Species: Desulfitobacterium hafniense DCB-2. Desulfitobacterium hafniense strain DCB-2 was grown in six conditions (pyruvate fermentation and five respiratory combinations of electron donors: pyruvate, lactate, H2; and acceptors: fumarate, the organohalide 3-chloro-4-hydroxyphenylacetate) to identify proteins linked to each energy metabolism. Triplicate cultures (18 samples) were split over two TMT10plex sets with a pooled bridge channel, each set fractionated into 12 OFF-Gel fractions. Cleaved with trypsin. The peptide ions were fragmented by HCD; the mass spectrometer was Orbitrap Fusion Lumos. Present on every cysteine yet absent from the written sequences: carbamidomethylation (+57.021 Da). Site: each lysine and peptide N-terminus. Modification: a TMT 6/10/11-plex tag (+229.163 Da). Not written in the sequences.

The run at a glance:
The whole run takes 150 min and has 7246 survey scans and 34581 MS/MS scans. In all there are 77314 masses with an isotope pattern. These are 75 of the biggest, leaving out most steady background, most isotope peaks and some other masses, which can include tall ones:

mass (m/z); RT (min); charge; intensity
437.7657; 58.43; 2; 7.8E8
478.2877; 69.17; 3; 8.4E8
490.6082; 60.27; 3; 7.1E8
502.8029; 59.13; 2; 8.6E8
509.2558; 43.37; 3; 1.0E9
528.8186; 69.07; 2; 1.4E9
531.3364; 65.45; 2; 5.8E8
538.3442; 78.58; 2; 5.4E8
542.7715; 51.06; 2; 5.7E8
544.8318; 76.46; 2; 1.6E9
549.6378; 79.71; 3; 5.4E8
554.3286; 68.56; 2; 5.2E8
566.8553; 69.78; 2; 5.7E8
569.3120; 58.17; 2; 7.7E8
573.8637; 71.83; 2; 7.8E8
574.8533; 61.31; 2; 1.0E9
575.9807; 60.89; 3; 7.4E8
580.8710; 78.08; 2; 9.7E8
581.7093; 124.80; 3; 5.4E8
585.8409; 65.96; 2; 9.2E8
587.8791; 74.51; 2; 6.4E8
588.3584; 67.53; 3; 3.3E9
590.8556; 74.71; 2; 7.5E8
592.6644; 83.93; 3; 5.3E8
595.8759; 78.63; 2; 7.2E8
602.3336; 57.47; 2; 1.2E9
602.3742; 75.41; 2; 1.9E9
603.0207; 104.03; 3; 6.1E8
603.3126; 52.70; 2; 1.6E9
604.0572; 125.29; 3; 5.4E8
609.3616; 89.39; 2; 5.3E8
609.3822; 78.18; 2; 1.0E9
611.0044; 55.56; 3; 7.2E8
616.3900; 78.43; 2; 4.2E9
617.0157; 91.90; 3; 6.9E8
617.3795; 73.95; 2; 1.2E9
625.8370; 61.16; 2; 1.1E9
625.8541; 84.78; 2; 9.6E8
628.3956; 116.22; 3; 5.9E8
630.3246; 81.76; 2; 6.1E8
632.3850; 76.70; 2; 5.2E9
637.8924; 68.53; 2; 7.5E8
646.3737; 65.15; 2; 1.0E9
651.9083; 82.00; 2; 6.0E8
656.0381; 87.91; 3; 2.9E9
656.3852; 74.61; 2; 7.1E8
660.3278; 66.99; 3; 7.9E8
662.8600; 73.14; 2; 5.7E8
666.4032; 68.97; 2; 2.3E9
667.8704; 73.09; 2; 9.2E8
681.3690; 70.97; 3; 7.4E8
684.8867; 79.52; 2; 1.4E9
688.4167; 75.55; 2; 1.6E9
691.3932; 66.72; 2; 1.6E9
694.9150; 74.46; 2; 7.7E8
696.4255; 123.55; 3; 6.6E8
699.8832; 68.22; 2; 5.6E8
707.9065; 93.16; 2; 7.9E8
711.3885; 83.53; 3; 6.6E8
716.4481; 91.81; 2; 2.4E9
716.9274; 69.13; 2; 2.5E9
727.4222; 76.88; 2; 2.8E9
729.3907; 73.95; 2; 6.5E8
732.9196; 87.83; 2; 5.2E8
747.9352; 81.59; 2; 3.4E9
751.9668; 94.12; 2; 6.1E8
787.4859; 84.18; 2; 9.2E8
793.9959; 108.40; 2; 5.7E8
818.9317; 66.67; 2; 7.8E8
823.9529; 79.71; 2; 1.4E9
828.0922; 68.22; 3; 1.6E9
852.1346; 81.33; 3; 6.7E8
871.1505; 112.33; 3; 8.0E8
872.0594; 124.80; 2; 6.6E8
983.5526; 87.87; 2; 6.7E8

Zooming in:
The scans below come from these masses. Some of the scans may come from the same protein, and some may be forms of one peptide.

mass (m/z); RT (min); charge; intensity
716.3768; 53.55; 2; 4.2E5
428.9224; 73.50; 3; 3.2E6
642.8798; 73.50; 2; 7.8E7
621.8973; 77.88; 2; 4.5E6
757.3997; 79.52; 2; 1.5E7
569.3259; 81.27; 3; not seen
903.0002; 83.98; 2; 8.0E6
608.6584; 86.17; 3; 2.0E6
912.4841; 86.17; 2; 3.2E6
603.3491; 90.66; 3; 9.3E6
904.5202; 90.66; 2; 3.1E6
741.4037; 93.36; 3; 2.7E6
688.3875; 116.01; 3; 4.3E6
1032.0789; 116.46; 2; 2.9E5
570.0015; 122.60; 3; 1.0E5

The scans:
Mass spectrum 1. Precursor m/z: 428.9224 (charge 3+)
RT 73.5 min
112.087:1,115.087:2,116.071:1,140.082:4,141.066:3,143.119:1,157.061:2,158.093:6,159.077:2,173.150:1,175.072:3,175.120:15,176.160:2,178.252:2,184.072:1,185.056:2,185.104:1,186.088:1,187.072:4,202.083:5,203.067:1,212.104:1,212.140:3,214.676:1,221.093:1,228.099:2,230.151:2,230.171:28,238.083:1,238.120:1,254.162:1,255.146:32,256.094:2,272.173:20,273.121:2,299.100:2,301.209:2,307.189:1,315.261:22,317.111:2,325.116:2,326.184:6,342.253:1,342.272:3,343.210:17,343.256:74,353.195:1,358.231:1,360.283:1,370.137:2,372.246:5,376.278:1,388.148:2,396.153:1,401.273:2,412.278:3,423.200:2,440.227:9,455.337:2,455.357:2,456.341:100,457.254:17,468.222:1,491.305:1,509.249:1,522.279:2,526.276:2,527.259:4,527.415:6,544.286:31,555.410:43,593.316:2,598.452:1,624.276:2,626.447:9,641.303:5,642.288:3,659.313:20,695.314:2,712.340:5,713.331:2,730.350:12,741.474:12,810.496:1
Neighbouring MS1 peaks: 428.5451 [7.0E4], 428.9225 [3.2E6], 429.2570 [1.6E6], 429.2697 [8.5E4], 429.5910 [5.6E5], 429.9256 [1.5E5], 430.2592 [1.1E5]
Leading candidate: LIVADSNAPR (0.99)
Interpreted peaks: 175.120 is y(1) | 272.173 is y(2) | 343.210 is y(3) | 457.254 is y(4) | 544.286 is y(5) | 659.313 is y(6) | 730.350 is y(7) | 343.256 is b(1) | 456.341 is b(2) | 555.410 is b(3) | 626.447 is b(4) | 741.474 is b(5) | 158.093 is y(1)-17 | 254.162 is y(2)-18 | 255.146 is y(2)-17 | 326.184 is y(3)-17 | 440.227 is y(4)-17 | 526.276 is y(5)-18 | 527.259 is y(5)-17 | 641.303 is y(6)-18 | 642.288 is y(6)-17 | 712.340 is y(7)-18 | 713.331 is y(7)-17 | 810.496 is b(6)-18 | 315.261 is a(1) | 527.415 is a(3) | 598.452 is a(4) | 159.077 is int AD-28 | 175.072 is int DS-28 | 184.072 is int SN-18 | 185.056 is int DS-18 | 186.088 is int NA | 187.072 is int AD | 202.083 is int SN | 203.067 is int DS | 273.121 is int SNA | 299.100 is int DSN-18 | 317.111 is int DSN | 388.148 is int ADSN | 112.087 is R-17 immonium | 230.171 is cleaved tag

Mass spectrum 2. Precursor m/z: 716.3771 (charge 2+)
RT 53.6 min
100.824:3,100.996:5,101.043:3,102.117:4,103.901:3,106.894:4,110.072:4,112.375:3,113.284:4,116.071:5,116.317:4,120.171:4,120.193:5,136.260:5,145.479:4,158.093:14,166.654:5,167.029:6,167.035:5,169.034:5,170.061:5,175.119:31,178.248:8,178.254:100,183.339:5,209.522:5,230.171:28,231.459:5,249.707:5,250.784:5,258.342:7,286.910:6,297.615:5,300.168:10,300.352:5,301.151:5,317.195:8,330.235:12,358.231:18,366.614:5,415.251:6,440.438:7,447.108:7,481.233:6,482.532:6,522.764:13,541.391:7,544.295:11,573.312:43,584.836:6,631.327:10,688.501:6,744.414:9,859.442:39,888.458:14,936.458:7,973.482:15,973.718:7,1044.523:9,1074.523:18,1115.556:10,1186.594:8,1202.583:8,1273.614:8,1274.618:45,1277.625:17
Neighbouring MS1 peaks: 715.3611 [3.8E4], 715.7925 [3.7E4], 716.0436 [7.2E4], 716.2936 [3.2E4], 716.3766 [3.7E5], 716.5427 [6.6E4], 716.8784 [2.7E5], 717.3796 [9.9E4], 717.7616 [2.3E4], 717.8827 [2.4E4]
Leading candidate: QGESLDNAAAAR (0.99)
Interpreted peaks: 175.119 is y(1) | 317.195 is y(3) | 573.312 is y(6) | 888.458 is y(9) | 1074.523 is y(11) | 358.231 is b(1) | 415.251 is b(2) | 544.295 is b(3) | 631.327 is b(4) | 744.414 is b(5) | 859.442 is b(6) | 973.482 is b(7) | 1044.523 is b(8) | 1115.556 is b(9) | 1186.594 is b(10) | 158.093 is y(1)-17 | 300.168 is y(3)-17 | 330.235 is a(1) | 230.171 is cleaved tag

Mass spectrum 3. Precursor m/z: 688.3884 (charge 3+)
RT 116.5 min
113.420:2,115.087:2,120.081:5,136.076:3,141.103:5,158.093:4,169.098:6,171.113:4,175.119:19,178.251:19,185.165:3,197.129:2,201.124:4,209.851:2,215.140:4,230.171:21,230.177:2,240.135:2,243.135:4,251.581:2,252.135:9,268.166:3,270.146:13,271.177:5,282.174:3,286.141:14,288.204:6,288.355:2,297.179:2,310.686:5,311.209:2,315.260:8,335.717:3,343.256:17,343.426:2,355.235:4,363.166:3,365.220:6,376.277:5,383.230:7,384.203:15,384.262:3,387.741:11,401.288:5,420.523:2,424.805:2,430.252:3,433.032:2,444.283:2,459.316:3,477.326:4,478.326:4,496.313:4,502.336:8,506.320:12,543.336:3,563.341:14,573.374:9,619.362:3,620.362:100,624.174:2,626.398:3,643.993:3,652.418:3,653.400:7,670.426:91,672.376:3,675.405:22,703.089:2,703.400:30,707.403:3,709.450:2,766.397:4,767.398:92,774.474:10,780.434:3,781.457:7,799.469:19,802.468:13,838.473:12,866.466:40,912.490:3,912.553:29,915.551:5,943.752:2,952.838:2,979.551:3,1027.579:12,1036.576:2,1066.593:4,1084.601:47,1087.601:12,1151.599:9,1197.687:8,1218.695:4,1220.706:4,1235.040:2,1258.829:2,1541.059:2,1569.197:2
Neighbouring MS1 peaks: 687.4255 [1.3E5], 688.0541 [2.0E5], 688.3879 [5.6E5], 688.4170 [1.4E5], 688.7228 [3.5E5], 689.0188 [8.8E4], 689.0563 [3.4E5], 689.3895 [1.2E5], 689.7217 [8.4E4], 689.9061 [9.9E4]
Leading candidate: IYGGM(+15.99)VLGDLEPATLLR (0.99)
Interpreted peaks: 175.119 is y(1) | 288.204 is y(2) | 401.288 is y(3) | 502.336 is y(4) | 573.374 is y(5) | 670.426 is y(6) | 335.717 is y(6)^2 | 799.469 is y(7) | 912.553 is y(8) | 1027.579 is y(9) | 1084.601 is y(10) | 1197.687 is y(11) | 343.256 is b(1) | 506.320 is b(2) | 563.341 is b(3) | 620.362 is b(4) | 767.398 is b(5) | 866.466 is b(6) | 979.551 is b(7) | 1036.576 is b(8) | 1151.599 is b(9) | 158.093 is y(1)-17 | 271.177 is y(2)-17 | 384.262 is y(3)-17 | 652.418 is y(6)-18 | 653.400 is y(6)-17 | 781.457 is y(7)-18 | 1066.593 is y(10)-18 | 703.400 is b(5)-64 | 802.468 is b(6)-64 | 915.551 is b(7)-64 | 1087.601 is b(9)-64 | 315.260 is a(1) | 478.326 is a(2) | 838.473 is a(6) | 141.103 is int PA-28 | 169.098 is int PA | 171.113 is int LG | 197.129 is int TL-18 | 215.140 is int TL | 243.135 is int LE | 252.135 is int PAT-18 | 270.146 is int PAT | 286.141 is int LGD | 383.230 is int PATL | 496.313 is int PATLL | 136.076 is Y immonium | 230.171 is cleaved tag

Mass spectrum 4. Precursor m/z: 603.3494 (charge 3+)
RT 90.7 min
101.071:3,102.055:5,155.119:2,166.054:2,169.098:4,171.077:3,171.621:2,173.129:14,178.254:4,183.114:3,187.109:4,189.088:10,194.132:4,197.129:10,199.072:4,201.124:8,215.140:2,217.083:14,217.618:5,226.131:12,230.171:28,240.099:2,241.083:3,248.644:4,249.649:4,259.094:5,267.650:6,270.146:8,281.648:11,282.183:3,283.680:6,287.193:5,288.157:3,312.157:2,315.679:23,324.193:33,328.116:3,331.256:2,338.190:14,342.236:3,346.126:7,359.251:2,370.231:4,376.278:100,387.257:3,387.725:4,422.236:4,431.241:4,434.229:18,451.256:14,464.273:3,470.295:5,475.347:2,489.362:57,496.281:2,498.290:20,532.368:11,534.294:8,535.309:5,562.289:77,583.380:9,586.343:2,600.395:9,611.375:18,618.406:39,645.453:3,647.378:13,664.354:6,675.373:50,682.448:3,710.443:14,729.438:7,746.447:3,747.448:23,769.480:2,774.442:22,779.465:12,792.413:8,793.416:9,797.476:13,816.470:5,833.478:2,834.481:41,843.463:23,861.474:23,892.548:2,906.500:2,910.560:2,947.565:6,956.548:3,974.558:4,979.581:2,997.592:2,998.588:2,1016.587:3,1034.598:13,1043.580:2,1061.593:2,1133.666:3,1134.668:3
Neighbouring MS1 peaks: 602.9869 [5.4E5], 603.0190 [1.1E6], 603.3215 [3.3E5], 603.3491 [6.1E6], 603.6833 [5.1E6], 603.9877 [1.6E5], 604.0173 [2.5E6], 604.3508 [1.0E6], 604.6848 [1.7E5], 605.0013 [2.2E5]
Leading candidate: GM(+15.99)QIVSLSEEIK (0.99)
Interpreted peaks: 376.278 is y(1) | 489.362 is y(2) | 618.406 is y(3) | 747.448 is y(4) | 834.481 is y(5) | 947.565 is y(6) | 1034.598 is y(7) | 1133.666 is y(8) | 287.193 is b(1) | 434.229 is b(2) | 562.289 is b(3) | 675.373 is b(4) | 774.442 is b(5) | 861.474 is b(6) | 974.558 is b(7) | 1061.593 is b(8) | 359.251 is y(1)-17 | 600.395 is y(3)-18 | 729.438 is y(4)-18 | 816.470 is y(5)-18 | 1016.587 is y(7)-18 | 370.231 is b(2)-64 | 498.290 is b(3)-64 | 611.375 is b(4)-64 | 710.443 is b(5)-64 | 797.476 is b(6)-64 | 843.463 is b(6)-18 | 910.560 is b(7)-64 | 956.548 is b(7)-18 | 997.592 is b(8)-64 | 1043.580 is b(8)-18 | 534.294 is a(3) | 647.378 is a(4) | 746.447 is a(5) | 833.478 is a(6) | 169.098 is int VS-18 | 173.129 is int SL-28 | 183.114 is int SL-18 | 187.109 is int VS | 189.088 is int SE-28 | 199.072 is int SE-18 | 201.124 is int SL | 217.083 is int SE | 241.083 is int EE-18 | 259.094 is int EE | 270.146 is int SLS-18 | 288.157 is int SLS | 328.116 is int SEE-18 | 346.126 is int SEE | 101.071 is Q immonium | 102.055 is E immonium | 230.171 is cleaved tag | 998.588 is b(8)-64 M+1 | 1134.668 is y(8) M+1

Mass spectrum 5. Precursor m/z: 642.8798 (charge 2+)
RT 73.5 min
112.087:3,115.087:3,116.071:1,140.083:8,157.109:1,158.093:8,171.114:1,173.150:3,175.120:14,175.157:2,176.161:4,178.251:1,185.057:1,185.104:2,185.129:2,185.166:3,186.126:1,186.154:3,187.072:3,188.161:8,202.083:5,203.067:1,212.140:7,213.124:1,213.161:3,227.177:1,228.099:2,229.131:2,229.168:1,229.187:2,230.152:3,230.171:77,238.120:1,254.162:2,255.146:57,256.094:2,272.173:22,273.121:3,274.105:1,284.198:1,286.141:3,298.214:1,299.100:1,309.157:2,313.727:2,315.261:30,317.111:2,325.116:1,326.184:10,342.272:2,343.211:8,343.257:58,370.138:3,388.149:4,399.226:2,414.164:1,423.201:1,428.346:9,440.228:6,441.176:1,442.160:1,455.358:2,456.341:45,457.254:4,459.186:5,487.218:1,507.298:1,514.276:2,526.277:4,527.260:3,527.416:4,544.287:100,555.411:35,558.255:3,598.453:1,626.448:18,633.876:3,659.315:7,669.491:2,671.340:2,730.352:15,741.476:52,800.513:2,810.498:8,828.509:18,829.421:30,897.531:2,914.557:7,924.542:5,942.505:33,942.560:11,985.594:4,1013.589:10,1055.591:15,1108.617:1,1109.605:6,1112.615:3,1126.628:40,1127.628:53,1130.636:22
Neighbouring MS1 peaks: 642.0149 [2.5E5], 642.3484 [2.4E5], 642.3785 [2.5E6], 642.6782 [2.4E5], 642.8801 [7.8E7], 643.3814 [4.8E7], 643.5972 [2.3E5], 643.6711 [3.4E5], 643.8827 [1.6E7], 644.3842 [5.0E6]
Same neutral mass as scan 1, in a different charge state and at about the same time. Shared peaks include scan 1's b(5), y(1), y(2), y(3), y(4), y(5), y(6) and y(7).
Leading candidate: LIVADSNAPR (0.99)
Interpreted peaks: 175.120 is y(1) | 272.173 is y(2) | 343.211 is y(3) | 457.254 is y(4) | 544.287 is y(5) | 659.315 is y(6) | 730.352 is y(7) | 829.421 is y(8) | 942.505 is y(9) | 343.257 is b(1) | 456.341 is b(2) | 555.411 is b(3) | 626.448 is b(4) | 741.476 is b(5) | 828.509 is b(6) | 942.560 is b(7) | 1013.589 is b(8) | 157.109 is y(1)-18 | 158.093 is y(1)-17 | 254.162 is y(2)-18 | 255.146 is y(2)-17 | 326.184 is y(3)-17 | 440.228 is y(4)-17 | 526.277 is y(5)-18 | 527.260 is y(5)-17 | 810.498 is b(6)-18 | 924.542 is b(7)-18 | 315.261 is a(1) | 428.346 is a(2) | 527.416 is a(3) | 598.453 is a(4) | 800.513 is a(6) | 914.557 is a(7) | 985.594 is a(8) | 633.876 is parent-18^2 | 171.114 is int VA | 185.057 is int DS-18 | 185.166 is int IV-28 | 187.072 is int AD | 202.083 is int SN | 203.067 is int DS | 213.161 is int IV | 256.094 is int ADS-18 | 273.121 is int SNA | 274.105 is int ADS | 284.198 is int IVA | 286.141 is int VAD | 299.100 is int DSN-18 | 317.111 is int DSN | 388.149 is int ADSN | 399.226 is int IVAD | 112.087 is R-17 immonium | 230.171 is cleaved tag

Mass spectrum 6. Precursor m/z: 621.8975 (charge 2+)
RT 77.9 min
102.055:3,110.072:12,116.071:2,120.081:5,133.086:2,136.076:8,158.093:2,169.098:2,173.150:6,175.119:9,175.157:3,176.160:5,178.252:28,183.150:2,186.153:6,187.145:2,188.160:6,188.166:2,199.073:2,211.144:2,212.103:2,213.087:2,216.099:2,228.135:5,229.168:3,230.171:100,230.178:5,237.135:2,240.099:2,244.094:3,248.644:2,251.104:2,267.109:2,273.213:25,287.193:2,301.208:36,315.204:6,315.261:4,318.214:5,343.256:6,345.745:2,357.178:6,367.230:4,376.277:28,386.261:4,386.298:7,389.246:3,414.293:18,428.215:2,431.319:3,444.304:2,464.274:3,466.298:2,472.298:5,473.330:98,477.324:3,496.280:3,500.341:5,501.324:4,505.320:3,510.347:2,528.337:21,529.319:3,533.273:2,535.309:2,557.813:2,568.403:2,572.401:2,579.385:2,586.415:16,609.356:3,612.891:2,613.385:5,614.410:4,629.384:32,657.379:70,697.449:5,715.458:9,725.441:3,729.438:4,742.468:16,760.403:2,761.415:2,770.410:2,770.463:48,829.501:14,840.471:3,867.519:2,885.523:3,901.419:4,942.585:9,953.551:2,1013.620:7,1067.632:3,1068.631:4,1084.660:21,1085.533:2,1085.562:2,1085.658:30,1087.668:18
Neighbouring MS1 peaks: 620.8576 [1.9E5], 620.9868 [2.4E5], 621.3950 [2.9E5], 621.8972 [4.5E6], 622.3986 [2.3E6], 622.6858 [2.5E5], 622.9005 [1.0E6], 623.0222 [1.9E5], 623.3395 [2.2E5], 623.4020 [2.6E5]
Leading candidate: ALNELPK (0.99)
Interpreted peaks: 376.277 is y(1) | 473.330 is y(2) | 586.415 is y(3) | 715.458 is y(4) | 829.501 is y(5) | 942.585 is y(6) | 301.208 is b(1) | 414.293 is b(2) | 528.337 is b(3) | 657.379 is b(4) | 770.463 is b(5) | 867.519 is b(6) | 568.403 is y(3)-18 | 697.449 is y(4)-18 | 273.213 is a(1) | 386.298 is a(2) | 500.341 is a(3) | 629.384 is a(4) | 742.468 is a(5) | 612.891 is parent-18^2 | 613.385 is parent-17^2 | 183.150 is int LP-28 | 211.144 is int LP | 216.099 is int NE-28 | 228.135 is int LN | 244.094 is int NE | 357.178 is int LNE | 102.055 is E immonium | 230.171 is cleaved tag

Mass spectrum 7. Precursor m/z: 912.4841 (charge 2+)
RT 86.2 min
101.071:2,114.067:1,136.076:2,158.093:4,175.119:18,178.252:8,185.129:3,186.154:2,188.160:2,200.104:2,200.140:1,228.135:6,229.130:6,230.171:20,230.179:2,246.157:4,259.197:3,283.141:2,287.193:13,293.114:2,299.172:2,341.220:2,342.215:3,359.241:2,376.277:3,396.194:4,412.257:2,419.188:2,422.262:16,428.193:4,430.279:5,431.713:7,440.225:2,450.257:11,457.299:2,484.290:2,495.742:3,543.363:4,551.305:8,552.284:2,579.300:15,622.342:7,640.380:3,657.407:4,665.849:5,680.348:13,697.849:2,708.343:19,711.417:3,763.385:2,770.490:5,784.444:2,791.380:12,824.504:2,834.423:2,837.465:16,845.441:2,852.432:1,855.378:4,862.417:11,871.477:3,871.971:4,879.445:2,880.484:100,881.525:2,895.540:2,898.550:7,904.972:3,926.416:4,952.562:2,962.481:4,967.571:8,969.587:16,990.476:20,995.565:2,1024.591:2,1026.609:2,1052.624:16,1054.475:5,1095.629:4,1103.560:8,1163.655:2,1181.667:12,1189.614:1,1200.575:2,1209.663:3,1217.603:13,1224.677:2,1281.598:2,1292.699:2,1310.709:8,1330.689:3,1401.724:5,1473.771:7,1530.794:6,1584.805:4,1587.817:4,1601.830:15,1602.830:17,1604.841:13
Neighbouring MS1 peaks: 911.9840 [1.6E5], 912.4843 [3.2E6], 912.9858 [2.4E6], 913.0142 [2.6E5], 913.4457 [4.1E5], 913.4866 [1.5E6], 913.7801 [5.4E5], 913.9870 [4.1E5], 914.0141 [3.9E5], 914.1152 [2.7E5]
Leading candidate: GYEEM(+15.99)AQLNLAIAR (0.99)
Interpreted peaks: 175.119 is y(1) | 246.157 is y(2) | 359.241 is y(3) | 430.279 is y(4) | 543.363 is y(5) | 657.407 is y(6) | 770.490 is y(7) | 898.550 is y(8) | 969.587 is y(9) | 287.193 is b(1) | 450.257 is b(2) | 579.300 is b(3) | 708.343 is b(4) | 855.378 is b(5) | 926.416 is b(6) | 1054.475 is b(7) | 1281.598 is b(9) | 158.093 is y(1)-17 | 229.130 is y(2)-17 | 342.215 is y(3)-17 | 640.380 is y(6)-17 | 881.525 is y(8)-17 | 952.562 is y(9)-17 | 1052.624 is y(10)-64 | 1181.667 is y(11)-64 | 1310.709 is y(12)-64 | 1473.771 is y(13)-64 | 791.380 is b(5)-64 | 862.417 is b(6)-64 | 990.476 is b(7)-64 | 1103.560 is b(8)-64 | 1217.603 is b(9)-64 | 1330.689 is b(10)-64 | 1401.724 is b(11)-64 | 259.197 is a(1) | 422.262 is a(2) | 551.305 is a(3) | 680.348 is a(4) | 880.484 is parent-64^2 | 299.172 is int NLA | 341.220 is int LNL | 412.257 is int LNLA | 101.071 is Q immonium | 136.076 is Y immonium | 230.171 is cleaved tag

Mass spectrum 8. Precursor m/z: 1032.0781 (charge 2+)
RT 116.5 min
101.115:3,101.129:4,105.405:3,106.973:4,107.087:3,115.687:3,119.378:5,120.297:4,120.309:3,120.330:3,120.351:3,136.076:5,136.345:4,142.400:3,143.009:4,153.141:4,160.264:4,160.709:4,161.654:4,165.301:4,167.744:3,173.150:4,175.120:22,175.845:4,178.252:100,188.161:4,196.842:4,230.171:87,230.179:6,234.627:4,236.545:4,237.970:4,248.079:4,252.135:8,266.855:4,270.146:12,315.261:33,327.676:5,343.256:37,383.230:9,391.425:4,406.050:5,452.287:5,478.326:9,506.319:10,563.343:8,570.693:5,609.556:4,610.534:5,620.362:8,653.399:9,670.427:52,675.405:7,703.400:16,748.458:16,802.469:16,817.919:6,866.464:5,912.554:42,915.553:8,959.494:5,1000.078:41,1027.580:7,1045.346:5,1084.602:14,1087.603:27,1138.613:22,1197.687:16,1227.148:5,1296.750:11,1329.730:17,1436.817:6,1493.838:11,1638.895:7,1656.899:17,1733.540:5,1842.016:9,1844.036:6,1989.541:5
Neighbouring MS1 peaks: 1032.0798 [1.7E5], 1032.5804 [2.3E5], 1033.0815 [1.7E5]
The same neutral mass as scan 3, in a different charge state and at about the same time. The peaks in common include that scan's b(4), b(6), y(1), y(6), y(8), y(9), y(10) and y(11).
Leading candidate: IYGGM(+15.99)VLGDLEPATLLR (0.99)
Interpreted peaks: 175.120 is y(1) | 670.427 is y(6) | 912.554 is y(8) | 1027.580 is y(9) | 1084.602 is y(10) | 1197.687 is y(11) | 1296.750 is y(12) | 343.256 is b(1) | 506.319 is b(2) | 563.343 is b(3) | 620.362 is b(4) | 866.464 is b(6) | 653.399 is y(6)-17 | 1436.817 is y(14)-64 | 1493.838 is y(15)-64 | 1656.899 is y(16)-64 | 703.400 is b(5)-64 | 802.469 is b(6)-64 | 915.553 is b(7)-64 | 1087.603 is b(9)-64 | 1329.730 is b(11)-64 | 315.261 is a(1) | 478.326 is a(2) | 1000.078 is parent-64^2 | 252.135 is int PAT-18 | 270.146 is int PAT | 383.230 is int PATL | 136.076 is Y immonium | 230.171 is cleaved tag

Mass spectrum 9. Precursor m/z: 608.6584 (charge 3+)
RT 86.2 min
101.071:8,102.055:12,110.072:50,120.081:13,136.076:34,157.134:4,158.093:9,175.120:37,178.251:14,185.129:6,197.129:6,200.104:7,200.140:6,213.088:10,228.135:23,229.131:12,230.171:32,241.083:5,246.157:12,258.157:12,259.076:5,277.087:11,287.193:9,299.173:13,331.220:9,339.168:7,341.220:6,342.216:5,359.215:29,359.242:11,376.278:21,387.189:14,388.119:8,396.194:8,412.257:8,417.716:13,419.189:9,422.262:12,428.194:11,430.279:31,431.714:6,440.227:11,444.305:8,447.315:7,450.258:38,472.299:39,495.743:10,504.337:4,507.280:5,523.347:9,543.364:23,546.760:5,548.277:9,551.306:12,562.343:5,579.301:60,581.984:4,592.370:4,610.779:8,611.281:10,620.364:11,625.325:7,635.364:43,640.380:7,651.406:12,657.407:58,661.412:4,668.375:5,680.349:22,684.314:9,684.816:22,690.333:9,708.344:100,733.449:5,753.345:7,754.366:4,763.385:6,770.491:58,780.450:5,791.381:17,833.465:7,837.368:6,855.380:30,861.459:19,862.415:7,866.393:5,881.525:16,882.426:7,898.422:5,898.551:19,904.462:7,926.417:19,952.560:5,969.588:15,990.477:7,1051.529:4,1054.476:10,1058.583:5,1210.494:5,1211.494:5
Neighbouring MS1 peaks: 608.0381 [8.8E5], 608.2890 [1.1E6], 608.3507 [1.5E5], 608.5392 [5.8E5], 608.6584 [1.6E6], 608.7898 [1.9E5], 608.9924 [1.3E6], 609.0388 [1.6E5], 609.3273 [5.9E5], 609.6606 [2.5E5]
The same neutral mass as scan 7, at another charge and at about the same time. Recurring here: that scan's y(2), y(3), y(4), y(5), y(6), y(7), y(8) and y(9).
Leading candidate: GYEEM(+15.99)AQLNLAIAR (0.99)
Interpreted peaks: 175.120 is y(1) | 246.157 is y(2) | 359.242 is y(3) | 430.279 is y(4) | 543.364 is y(5) | 657.407 is y(6) | 770.491 is y(7) | 898.551 is y(8) | 969.588 is y(9) | 287.193 is b(1) | 450.258 is b(2) | 579.301 is b(3) | 708.344 is b(4) | 855.380 is b(5) | 926.417 is b(6) | 1054.476 is b(7) | 158.093 is y(1)-17 | 229.131 is y(2)-17 | 342.216 is y(3)-17 | 640.380 is y(6)-17 | 881.525 is y(8)-17 | 952.560 is y(9)-17 | 690.333 is b(4)-18 | 791.381 is b(5)-64 | 837.368 is b(5)-18 | 862.415 is b(6)-64 | 990.477 is b(7)-64 | 422.262 is a(2) | 551.306 is a(3) | 680.349 is a(4) | 898.422 is a(6) | 157.134 is int LA-28 | 185.129 is int LA | 200.104 is int AQ | 200.140 is int LN-28 | 228.135 is int LN | 259.076 is int EM(+15.99)-18 | 277.087 is int EM(+15.99) | 299.173 is int NLA | 341.220 is int LNL | 412.257 is int LNLA | 101.071 is Q immonium | 102.055 is E immonium | 136.076 is Y immonium | 230.171 is cleaved tag

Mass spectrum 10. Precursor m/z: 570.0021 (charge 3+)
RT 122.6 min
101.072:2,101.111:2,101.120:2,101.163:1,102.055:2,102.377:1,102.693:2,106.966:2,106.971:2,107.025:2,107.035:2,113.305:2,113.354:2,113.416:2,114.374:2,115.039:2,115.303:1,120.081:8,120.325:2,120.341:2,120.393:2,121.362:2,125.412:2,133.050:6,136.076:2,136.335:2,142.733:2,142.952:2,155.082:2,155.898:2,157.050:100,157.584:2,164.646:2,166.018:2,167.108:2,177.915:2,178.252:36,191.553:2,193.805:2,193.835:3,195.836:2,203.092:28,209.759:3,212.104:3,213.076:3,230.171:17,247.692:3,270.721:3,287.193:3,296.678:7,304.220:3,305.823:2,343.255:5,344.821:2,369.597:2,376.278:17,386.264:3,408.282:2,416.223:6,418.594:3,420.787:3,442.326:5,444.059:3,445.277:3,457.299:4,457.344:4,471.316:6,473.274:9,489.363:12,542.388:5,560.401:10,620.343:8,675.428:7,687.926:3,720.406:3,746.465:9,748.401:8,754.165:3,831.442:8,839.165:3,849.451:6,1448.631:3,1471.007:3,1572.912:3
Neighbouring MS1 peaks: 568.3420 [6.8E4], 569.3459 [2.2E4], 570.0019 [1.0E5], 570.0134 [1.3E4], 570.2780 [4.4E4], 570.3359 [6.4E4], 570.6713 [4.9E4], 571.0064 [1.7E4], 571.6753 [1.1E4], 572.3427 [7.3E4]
Leading candidate: GWFQTIADALK (0.99)
Interpreted peaks: 376.278 is y(1) | 489.363 is y(2) | 560.401 is y(3) | 675.428 is y(4) | 746.465 is y(5) | 287.193 is b(1) | 473.274 is b(2) | 620.343 is b(3) | 748.401 is b(4) | 849.451 is b(5) | 542.388 is y(3)-18 | 831.442 is b(5)-18 | 445.277 is a(2) | 720.406 is a(4) | 101.072 is Q immonium | 120.081 is F immonium | 230.171 is cleaved tag

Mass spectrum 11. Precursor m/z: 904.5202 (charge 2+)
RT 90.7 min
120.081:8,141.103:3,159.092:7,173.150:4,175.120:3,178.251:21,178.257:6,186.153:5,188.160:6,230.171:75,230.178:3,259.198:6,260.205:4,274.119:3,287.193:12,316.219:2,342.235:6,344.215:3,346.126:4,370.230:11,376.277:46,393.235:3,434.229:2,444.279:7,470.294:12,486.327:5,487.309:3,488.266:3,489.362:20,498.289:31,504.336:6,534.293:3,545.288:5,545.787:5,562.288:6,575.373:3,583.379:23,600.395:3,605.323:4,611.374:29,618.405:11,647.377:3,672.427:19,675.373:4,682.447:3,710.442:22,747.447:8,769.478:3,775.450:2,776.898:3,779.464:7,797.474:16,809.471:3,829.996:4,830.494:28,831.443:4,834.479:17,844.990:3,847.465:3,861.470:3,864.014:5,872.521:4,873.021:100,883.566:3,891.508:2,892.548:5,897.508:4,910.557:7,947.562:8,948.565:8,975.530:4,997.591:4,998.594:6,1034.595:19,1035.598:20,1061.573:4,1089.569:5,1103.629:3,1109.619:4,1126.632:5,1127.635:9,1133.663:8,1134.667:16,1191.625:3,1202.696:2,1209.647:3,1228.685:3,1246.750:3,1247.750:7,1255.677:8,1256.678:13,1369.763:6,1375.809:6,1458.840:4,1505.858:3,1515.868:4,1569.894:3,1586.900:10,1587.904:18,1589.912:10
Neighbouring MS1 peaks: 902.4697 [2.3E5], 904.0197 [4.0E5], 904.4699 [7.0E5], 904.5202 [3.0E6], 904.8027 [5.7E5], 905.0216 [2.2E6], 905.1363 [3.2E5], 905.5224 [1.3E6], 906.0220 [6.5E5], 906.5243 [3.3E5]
Same neutral mass as scan 4, in a different charge state and at about the same time. The peaks in common include scan 4's y(1), y(2), y(3), y(4), y(5), y(6), y(7) and y(8).
Leading candidate: GM(+15.99)QIVSLSEEIK (0.99)
Interpreted peaks: 376.277 is y(1) | 489.362 is y(2) | 618.405 is y(3) | 747.447 is y(4) | 834.479 is y(5) | 947.562 is y(6) | 1034.595 is y(7) | 1133.663 is y(8) | 1246.750 is y(9) | 287.193 is b(1) | 434.229 is b(2) | 562.288 is b(3) | 675.373 is b(4) | 861.470 is b(6) | 600.395 is y(3)-18 | 370.230 is b(2)-64 | 498.289 is b(3)-64 | 611.374 is b(4)-64 | 710.442 is b(5)-64 | 797.474 is b(6)-64 | 910.557 is b(7)-64 | 997.591 is b(8)-64 | 1126.632 is b(9)-64 | 1255.677 is b(10)-64 | 259.198 is a(1) | 534.293 is a(3) | 647.377 is a(4) | 872.521 is parent-64^2 | 230.171 is cleaved tag | 948.565 is y(6) M+1 | 1035.598 is y(7) M+1 | 1256.678 is b(10)-64 M+1

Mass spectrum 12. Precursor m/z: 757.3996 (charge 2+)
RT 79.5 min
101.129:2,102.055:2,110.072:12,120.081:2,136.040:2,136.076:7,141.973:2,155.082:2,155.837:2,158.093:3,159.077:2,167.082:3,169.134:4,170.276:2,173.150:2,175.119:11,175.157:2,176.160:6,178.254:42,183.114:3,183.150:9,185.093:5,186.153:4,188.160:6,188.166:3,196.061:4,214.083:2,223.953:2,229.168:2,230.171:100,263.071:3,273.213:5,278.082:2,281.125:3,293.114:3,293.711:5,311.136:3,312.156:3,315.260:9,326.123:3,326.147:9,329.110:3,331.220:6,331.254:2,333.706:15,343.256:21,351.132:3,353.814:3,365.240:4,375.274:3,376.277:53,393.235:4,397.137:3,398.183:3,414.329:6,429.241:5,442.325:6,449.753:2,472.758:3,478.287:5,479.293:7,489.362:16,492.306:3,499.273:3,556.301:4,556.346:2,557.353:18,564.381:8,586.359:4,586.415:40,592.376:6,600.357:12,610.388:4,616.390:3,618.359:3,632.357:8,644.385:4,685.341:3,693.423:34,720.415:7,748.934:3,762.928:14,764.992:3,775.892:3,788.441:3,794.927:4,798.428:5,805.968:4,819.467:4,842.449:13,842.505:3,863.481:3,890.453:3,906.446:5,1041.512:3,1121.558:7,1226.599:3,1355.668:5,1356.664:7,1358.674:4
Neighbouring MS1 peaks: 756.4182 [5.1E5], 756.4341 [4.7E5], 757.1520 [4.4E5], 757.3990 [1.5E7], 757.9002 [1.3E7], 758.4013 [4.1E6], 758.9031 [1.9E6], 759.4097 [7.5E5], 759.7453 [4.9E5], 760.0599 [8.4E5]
Leading candidate: YYELENAGGIR (0.90)
Interpreted peaks: 175.119 is y(1) | 1121.558 is y(10) | 393.235 is b(1) | 556.301 is b(2) | 685.341 is b(3) | 798.428 is b(4) | 1041.512 is b(6) | 1226.599 is b(9) | 158.093 is y(1)-17 | 365.240 is a(1) | 102.055 is E immonium | 136.076 is Y immonium | 230.171 is cleaved tag

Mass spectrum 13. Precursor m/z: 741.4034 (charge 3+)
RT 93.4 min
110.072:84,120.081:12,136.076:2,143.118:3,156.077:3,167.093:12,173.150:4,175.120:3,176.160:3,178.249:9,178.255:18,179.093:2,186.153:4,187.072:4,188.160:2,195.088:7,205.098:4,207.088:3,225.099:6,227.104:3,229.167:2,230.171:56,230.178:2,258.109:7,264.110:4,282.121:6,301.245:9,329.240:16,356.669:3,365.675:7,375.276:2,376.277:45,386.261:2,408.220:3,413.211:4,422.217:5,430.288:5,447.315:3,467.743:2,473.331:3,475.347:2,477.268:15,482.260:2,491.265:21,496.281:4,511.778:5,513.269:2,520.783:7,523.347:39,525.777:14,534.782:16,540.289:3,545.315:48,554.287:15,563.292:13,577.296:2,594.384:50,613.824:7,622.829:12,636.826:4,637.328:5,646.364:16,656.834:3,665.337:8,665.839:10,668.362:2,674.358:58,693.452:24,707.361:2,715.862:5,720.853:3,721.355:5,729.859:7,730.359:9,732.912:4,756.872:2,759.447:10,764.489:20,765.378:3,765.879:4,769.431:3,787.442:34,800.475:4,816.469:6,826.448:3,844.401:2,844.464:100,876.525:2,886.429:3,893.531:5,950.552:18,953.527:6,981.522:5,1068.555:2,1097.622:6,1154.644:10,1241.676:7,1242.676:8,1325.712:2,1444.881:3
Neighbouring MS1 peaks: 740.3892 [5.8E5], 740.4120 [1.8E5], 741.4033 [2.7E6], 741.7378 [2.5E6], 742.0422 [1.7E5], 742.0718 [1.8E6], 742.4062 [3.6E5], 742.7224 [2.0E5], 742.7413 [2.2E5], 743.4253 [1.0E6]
Leading candidate: VTDELGHSGFGEAVAFK (0.99)
Interpreted peaks: 376.277 is y(1) | 523.347 is y(2) | 594.384 is y(3) | 693.452 is y(4) | 764.489 is y(5) | 893.531 is y(6) | 950.552 is y(7) | 1097.622 is y(8) | 1154.644 is y(9) | 1241.676 is y(10) | 329.240 is b(1) | 430.288 is b(2) | 545.315 is b(3) | 674.358 is b(4) | 787.442 is b(5) | 844.464 is b(6) | 981.522 is b(7) | 491.265 is b(7)^2 | 1068.555 is b(8) | 534.782 is b(8)^2 | 563.292 is b(9)^2 | 636.826 is b(10)^2 | 665.337 is b(11)^2 | 729.859 is b(12)^2 | 765.378 is b(13)^2 | 769.431 is b(5)-18 | 826.448 is b(6)-18 | 482.260 is b(7)-18^2 | 525.777 is b(8)-18^2 | 554.287 is b(9)-18^2 | 720.853 is b(12)-18^2 | 301.245 is a(1) | 646.364 is a(4) | 759.447 is a(5) | 816.469 is a(6) | 953.527 is a(7) | 167.093 is int GH-28 | 187.072 is int GE | 195.088 is int GH | 205.098 is int GF | 207.088 is int HS-18 | 225.099 is int HS | 258.109 is int GEA | 264.110 is int GHS-18 | 282.121 is int GHS | 110.072 is H immonium | 120.081 is F immonium | 230.171 is cleaved tag | 637.328 is b(10)^2 M+1 | 665.839 is b(11)^2 M+1 | 730.359 is b(12)^2 M+1 | 765.879 is b(13)^2 M+1 | 1242.676 is y(10) M+1

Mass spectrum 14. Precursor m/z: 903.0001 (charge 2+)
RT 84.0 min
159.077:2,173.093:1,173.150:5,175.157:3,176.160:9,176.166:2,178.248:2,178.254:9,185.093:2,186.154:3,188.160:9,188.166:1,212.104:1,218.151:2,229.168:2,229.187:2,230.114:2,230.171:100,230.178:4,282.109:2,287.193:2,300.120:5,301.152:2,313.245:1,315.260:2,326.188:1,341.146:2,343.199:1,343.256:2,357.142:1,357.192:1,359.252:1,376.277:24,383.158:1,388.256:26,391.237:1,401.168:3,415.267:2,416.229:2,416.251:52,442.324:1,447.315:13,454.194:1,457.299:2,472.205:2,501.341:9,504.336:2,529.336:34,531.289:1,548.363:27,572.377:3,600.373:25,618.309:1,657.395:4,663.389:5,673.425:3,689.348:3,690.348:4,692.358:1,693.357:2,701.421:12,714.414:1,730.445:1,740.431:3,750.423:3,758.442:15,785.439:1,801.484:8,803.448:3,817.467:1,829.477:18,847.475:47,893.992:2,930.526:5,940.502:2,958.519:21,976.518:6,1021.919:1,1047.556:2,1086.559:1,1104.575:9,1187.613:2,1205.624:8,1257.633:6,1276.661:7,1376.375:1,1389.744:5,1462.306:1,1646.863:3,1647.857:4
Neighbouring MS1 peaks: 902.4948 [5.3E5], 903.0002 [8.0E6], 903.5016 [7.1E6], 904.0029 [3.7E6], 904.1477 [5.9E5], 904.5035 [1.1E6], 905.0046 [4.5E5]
Leading candidate: WLATGAQ(+0.98)PSDTAK (0.99)
Interpreted peaks: 376.277 is y(1) | 447.315 is y(2) | 548.363 is y(3) | 663.389 is y(4) | 750.423 is y(5) | 847.475 is y(6) | 976.518 is y(7) | 1047.556 is y(8) | 1104.575 is y(9) | 1205.624 is y(10) | 1276.661 is y(11) | 1389.744 is y(12) | 416.251 is b(1) | 529.336 is b(2) | 600.373 is b(3) | 701.421 is b(4) | 758.442 is b(5) | 829.477 is b(6) | 958.519 is b(7) | 1257.633 is b(10) | 359.252 is y(1)-17 | 1086.559 is y(9)-18 | 1187.613 is y(10)-18 | 740.431 is b(5)-18 | 388.256 is a(1) | 501.341 is a(2) | 572.377 is a(3) | 673.425 is a(4) | 730.445 is a(5) | 801.484 is a(6) | 930.526 is a(7) | 893.992 is parent-18^2 | 159.077 is int TG | 173.093 is int AT | 185.093 is int PS | 212.104 is int ATG-18 | 230.114 is int ATG | 282.109 is int PSD-18 | 300.120 is int PSD | 301.152 is int ATGA | 343.199 is int LATG | 401.168 is int PSDT | 472.205 is int PSDTA | 230.171 is cleaved tag

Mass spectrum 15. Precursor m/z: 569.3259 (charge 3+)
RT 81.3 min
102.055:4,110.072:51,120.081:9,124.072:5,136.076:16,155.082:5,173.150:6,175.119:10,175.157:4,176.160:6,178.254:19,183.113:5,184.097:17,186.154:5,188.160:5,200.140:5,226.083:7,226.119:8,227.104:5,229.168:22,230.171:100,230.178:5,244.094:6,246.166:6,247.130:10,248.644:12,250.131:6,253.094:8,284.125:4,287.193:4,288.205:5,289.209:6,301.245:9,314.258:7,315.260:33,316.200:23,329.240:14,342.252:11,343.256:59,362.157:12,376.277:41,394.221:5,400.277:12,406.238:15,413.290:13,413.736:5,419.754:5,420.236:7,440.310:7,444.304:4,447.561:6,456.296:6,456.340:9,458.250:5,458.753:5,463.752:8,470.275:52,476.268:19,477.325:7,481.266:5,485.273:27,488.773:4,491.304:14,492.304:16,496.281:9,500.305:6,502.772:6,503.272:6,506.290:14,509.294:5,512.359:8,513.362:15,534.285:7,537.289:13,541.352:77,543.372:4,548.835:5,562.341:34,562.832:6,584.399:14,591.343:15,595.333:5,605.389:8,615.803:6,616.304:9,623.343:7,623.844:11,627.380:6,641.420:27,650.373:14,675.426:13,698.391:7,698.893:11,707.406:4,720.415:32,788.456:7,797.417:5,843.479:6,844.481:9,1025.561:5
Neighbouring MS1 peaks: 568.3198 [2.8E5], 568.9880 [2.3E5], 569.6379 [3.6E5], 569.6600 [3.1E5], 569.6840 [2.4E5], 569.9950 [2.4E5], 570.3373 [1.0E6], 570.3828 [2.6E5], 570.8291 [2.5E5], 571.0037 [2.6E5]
Leading candidate: GLIAGM(+15.99)NEIADK (0.90)
Interpreted peaks: 376.277 is y(1) | 491.304 is y(2) | 562.341 is y(3) | 675.426 is y(4) | 287.193 is b(1) | 400.277 is b(2) | 513.362 is b(3) | 584.399 is b(4) | 641.420 is b(5) | 788.456 is b(6) | 394.221 is y(5)-17^2 | 102.055 is E immonium | 230.171 is cleaved tag

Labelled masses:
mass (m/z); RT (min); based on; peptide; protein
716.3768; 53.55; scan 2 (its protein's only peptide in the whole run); QGESLDNAAAAR; Putative formate dehydrogenase formation protein FdhE (B8FUK3) (rests on one peptide)
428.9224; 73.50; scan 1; LIVADSNAPR; rpsP
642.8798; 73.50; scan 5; LIVADSNAPR; rpsP
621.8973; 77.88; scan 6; ALNELPK; nuoH
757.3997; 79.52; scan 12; YYELENAGGIR; RNA polymerase, sigma-24 subunit, ECF subfamily (B8FXE3)
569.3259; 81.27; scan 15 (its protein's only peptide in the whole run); GLIAGM(+15.99)NEIADK; Cobalamin B12-binding domain protein (B8FUQ6) (rests on one peptide)
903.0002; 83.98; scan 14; WLATGAQ(+0.98)PSDTAK; rpsP
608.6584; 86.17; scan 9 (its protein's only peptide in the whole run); GYEEM(+15.99)AQLNLAIAR; Putative transcriptional regulator, CopG family (B8G285) (rests on one peptide)
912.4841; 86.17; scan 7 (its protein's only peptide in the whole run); GYEEM(+15.99)AQLNLAIAR; Putative transcriptional regulator, CopG family (B8G285) (rests on one peptide)
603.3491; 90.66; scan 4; GM(+15.99)QIVSLSEEIK; RNA polymerase, sigma-24 subunit, ECF subfamily (B8FXE3)
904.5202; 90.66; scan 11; GM(+15.99)QIVSLSEEIK; RNA polymerase, sigma-24 subunit, ECF subfamily (B8FXE3)
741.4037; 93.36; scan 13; VTDELGHSGFGEAVAFK; menC
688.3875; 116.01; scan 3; IYGGM(+15.99)VLGDLEPATLLR; menC
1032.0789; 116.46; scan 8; IYGGM(+15.99)VLGDLEPATLLR; menC
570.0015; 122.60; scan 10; GWFQTIADALK; nuoH

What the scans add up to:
- Scans 1, 5 and 14: 2 peptides of Small ribosomal subunit protein bS16 (rpsP, B8FRL6). These scans cover residues 20-29 and 59-71 of its 88 residues.
- Scans 3, 8 and 13: 2 peptides of o-succinylbenzoate synthase (menC, B8FTZ2). These scans cover residues 36-52 and 131-147 of its 378 residues.
- Scans 4, 11 and 12: 2 peptides of RNA polymerase, sigma-24 subunit, ECF subfamily (Dhaf_2838, B8FXE3). These scans cover residues 77-88 and 159-169 of its 169 residues.
- Scans 6 and 10: 2 peptides of NADH-quinone oxidoreductase subunit H (nuoH, Q24UB9). These scans cover residues 6-12 and 77-87 of its 351 residues.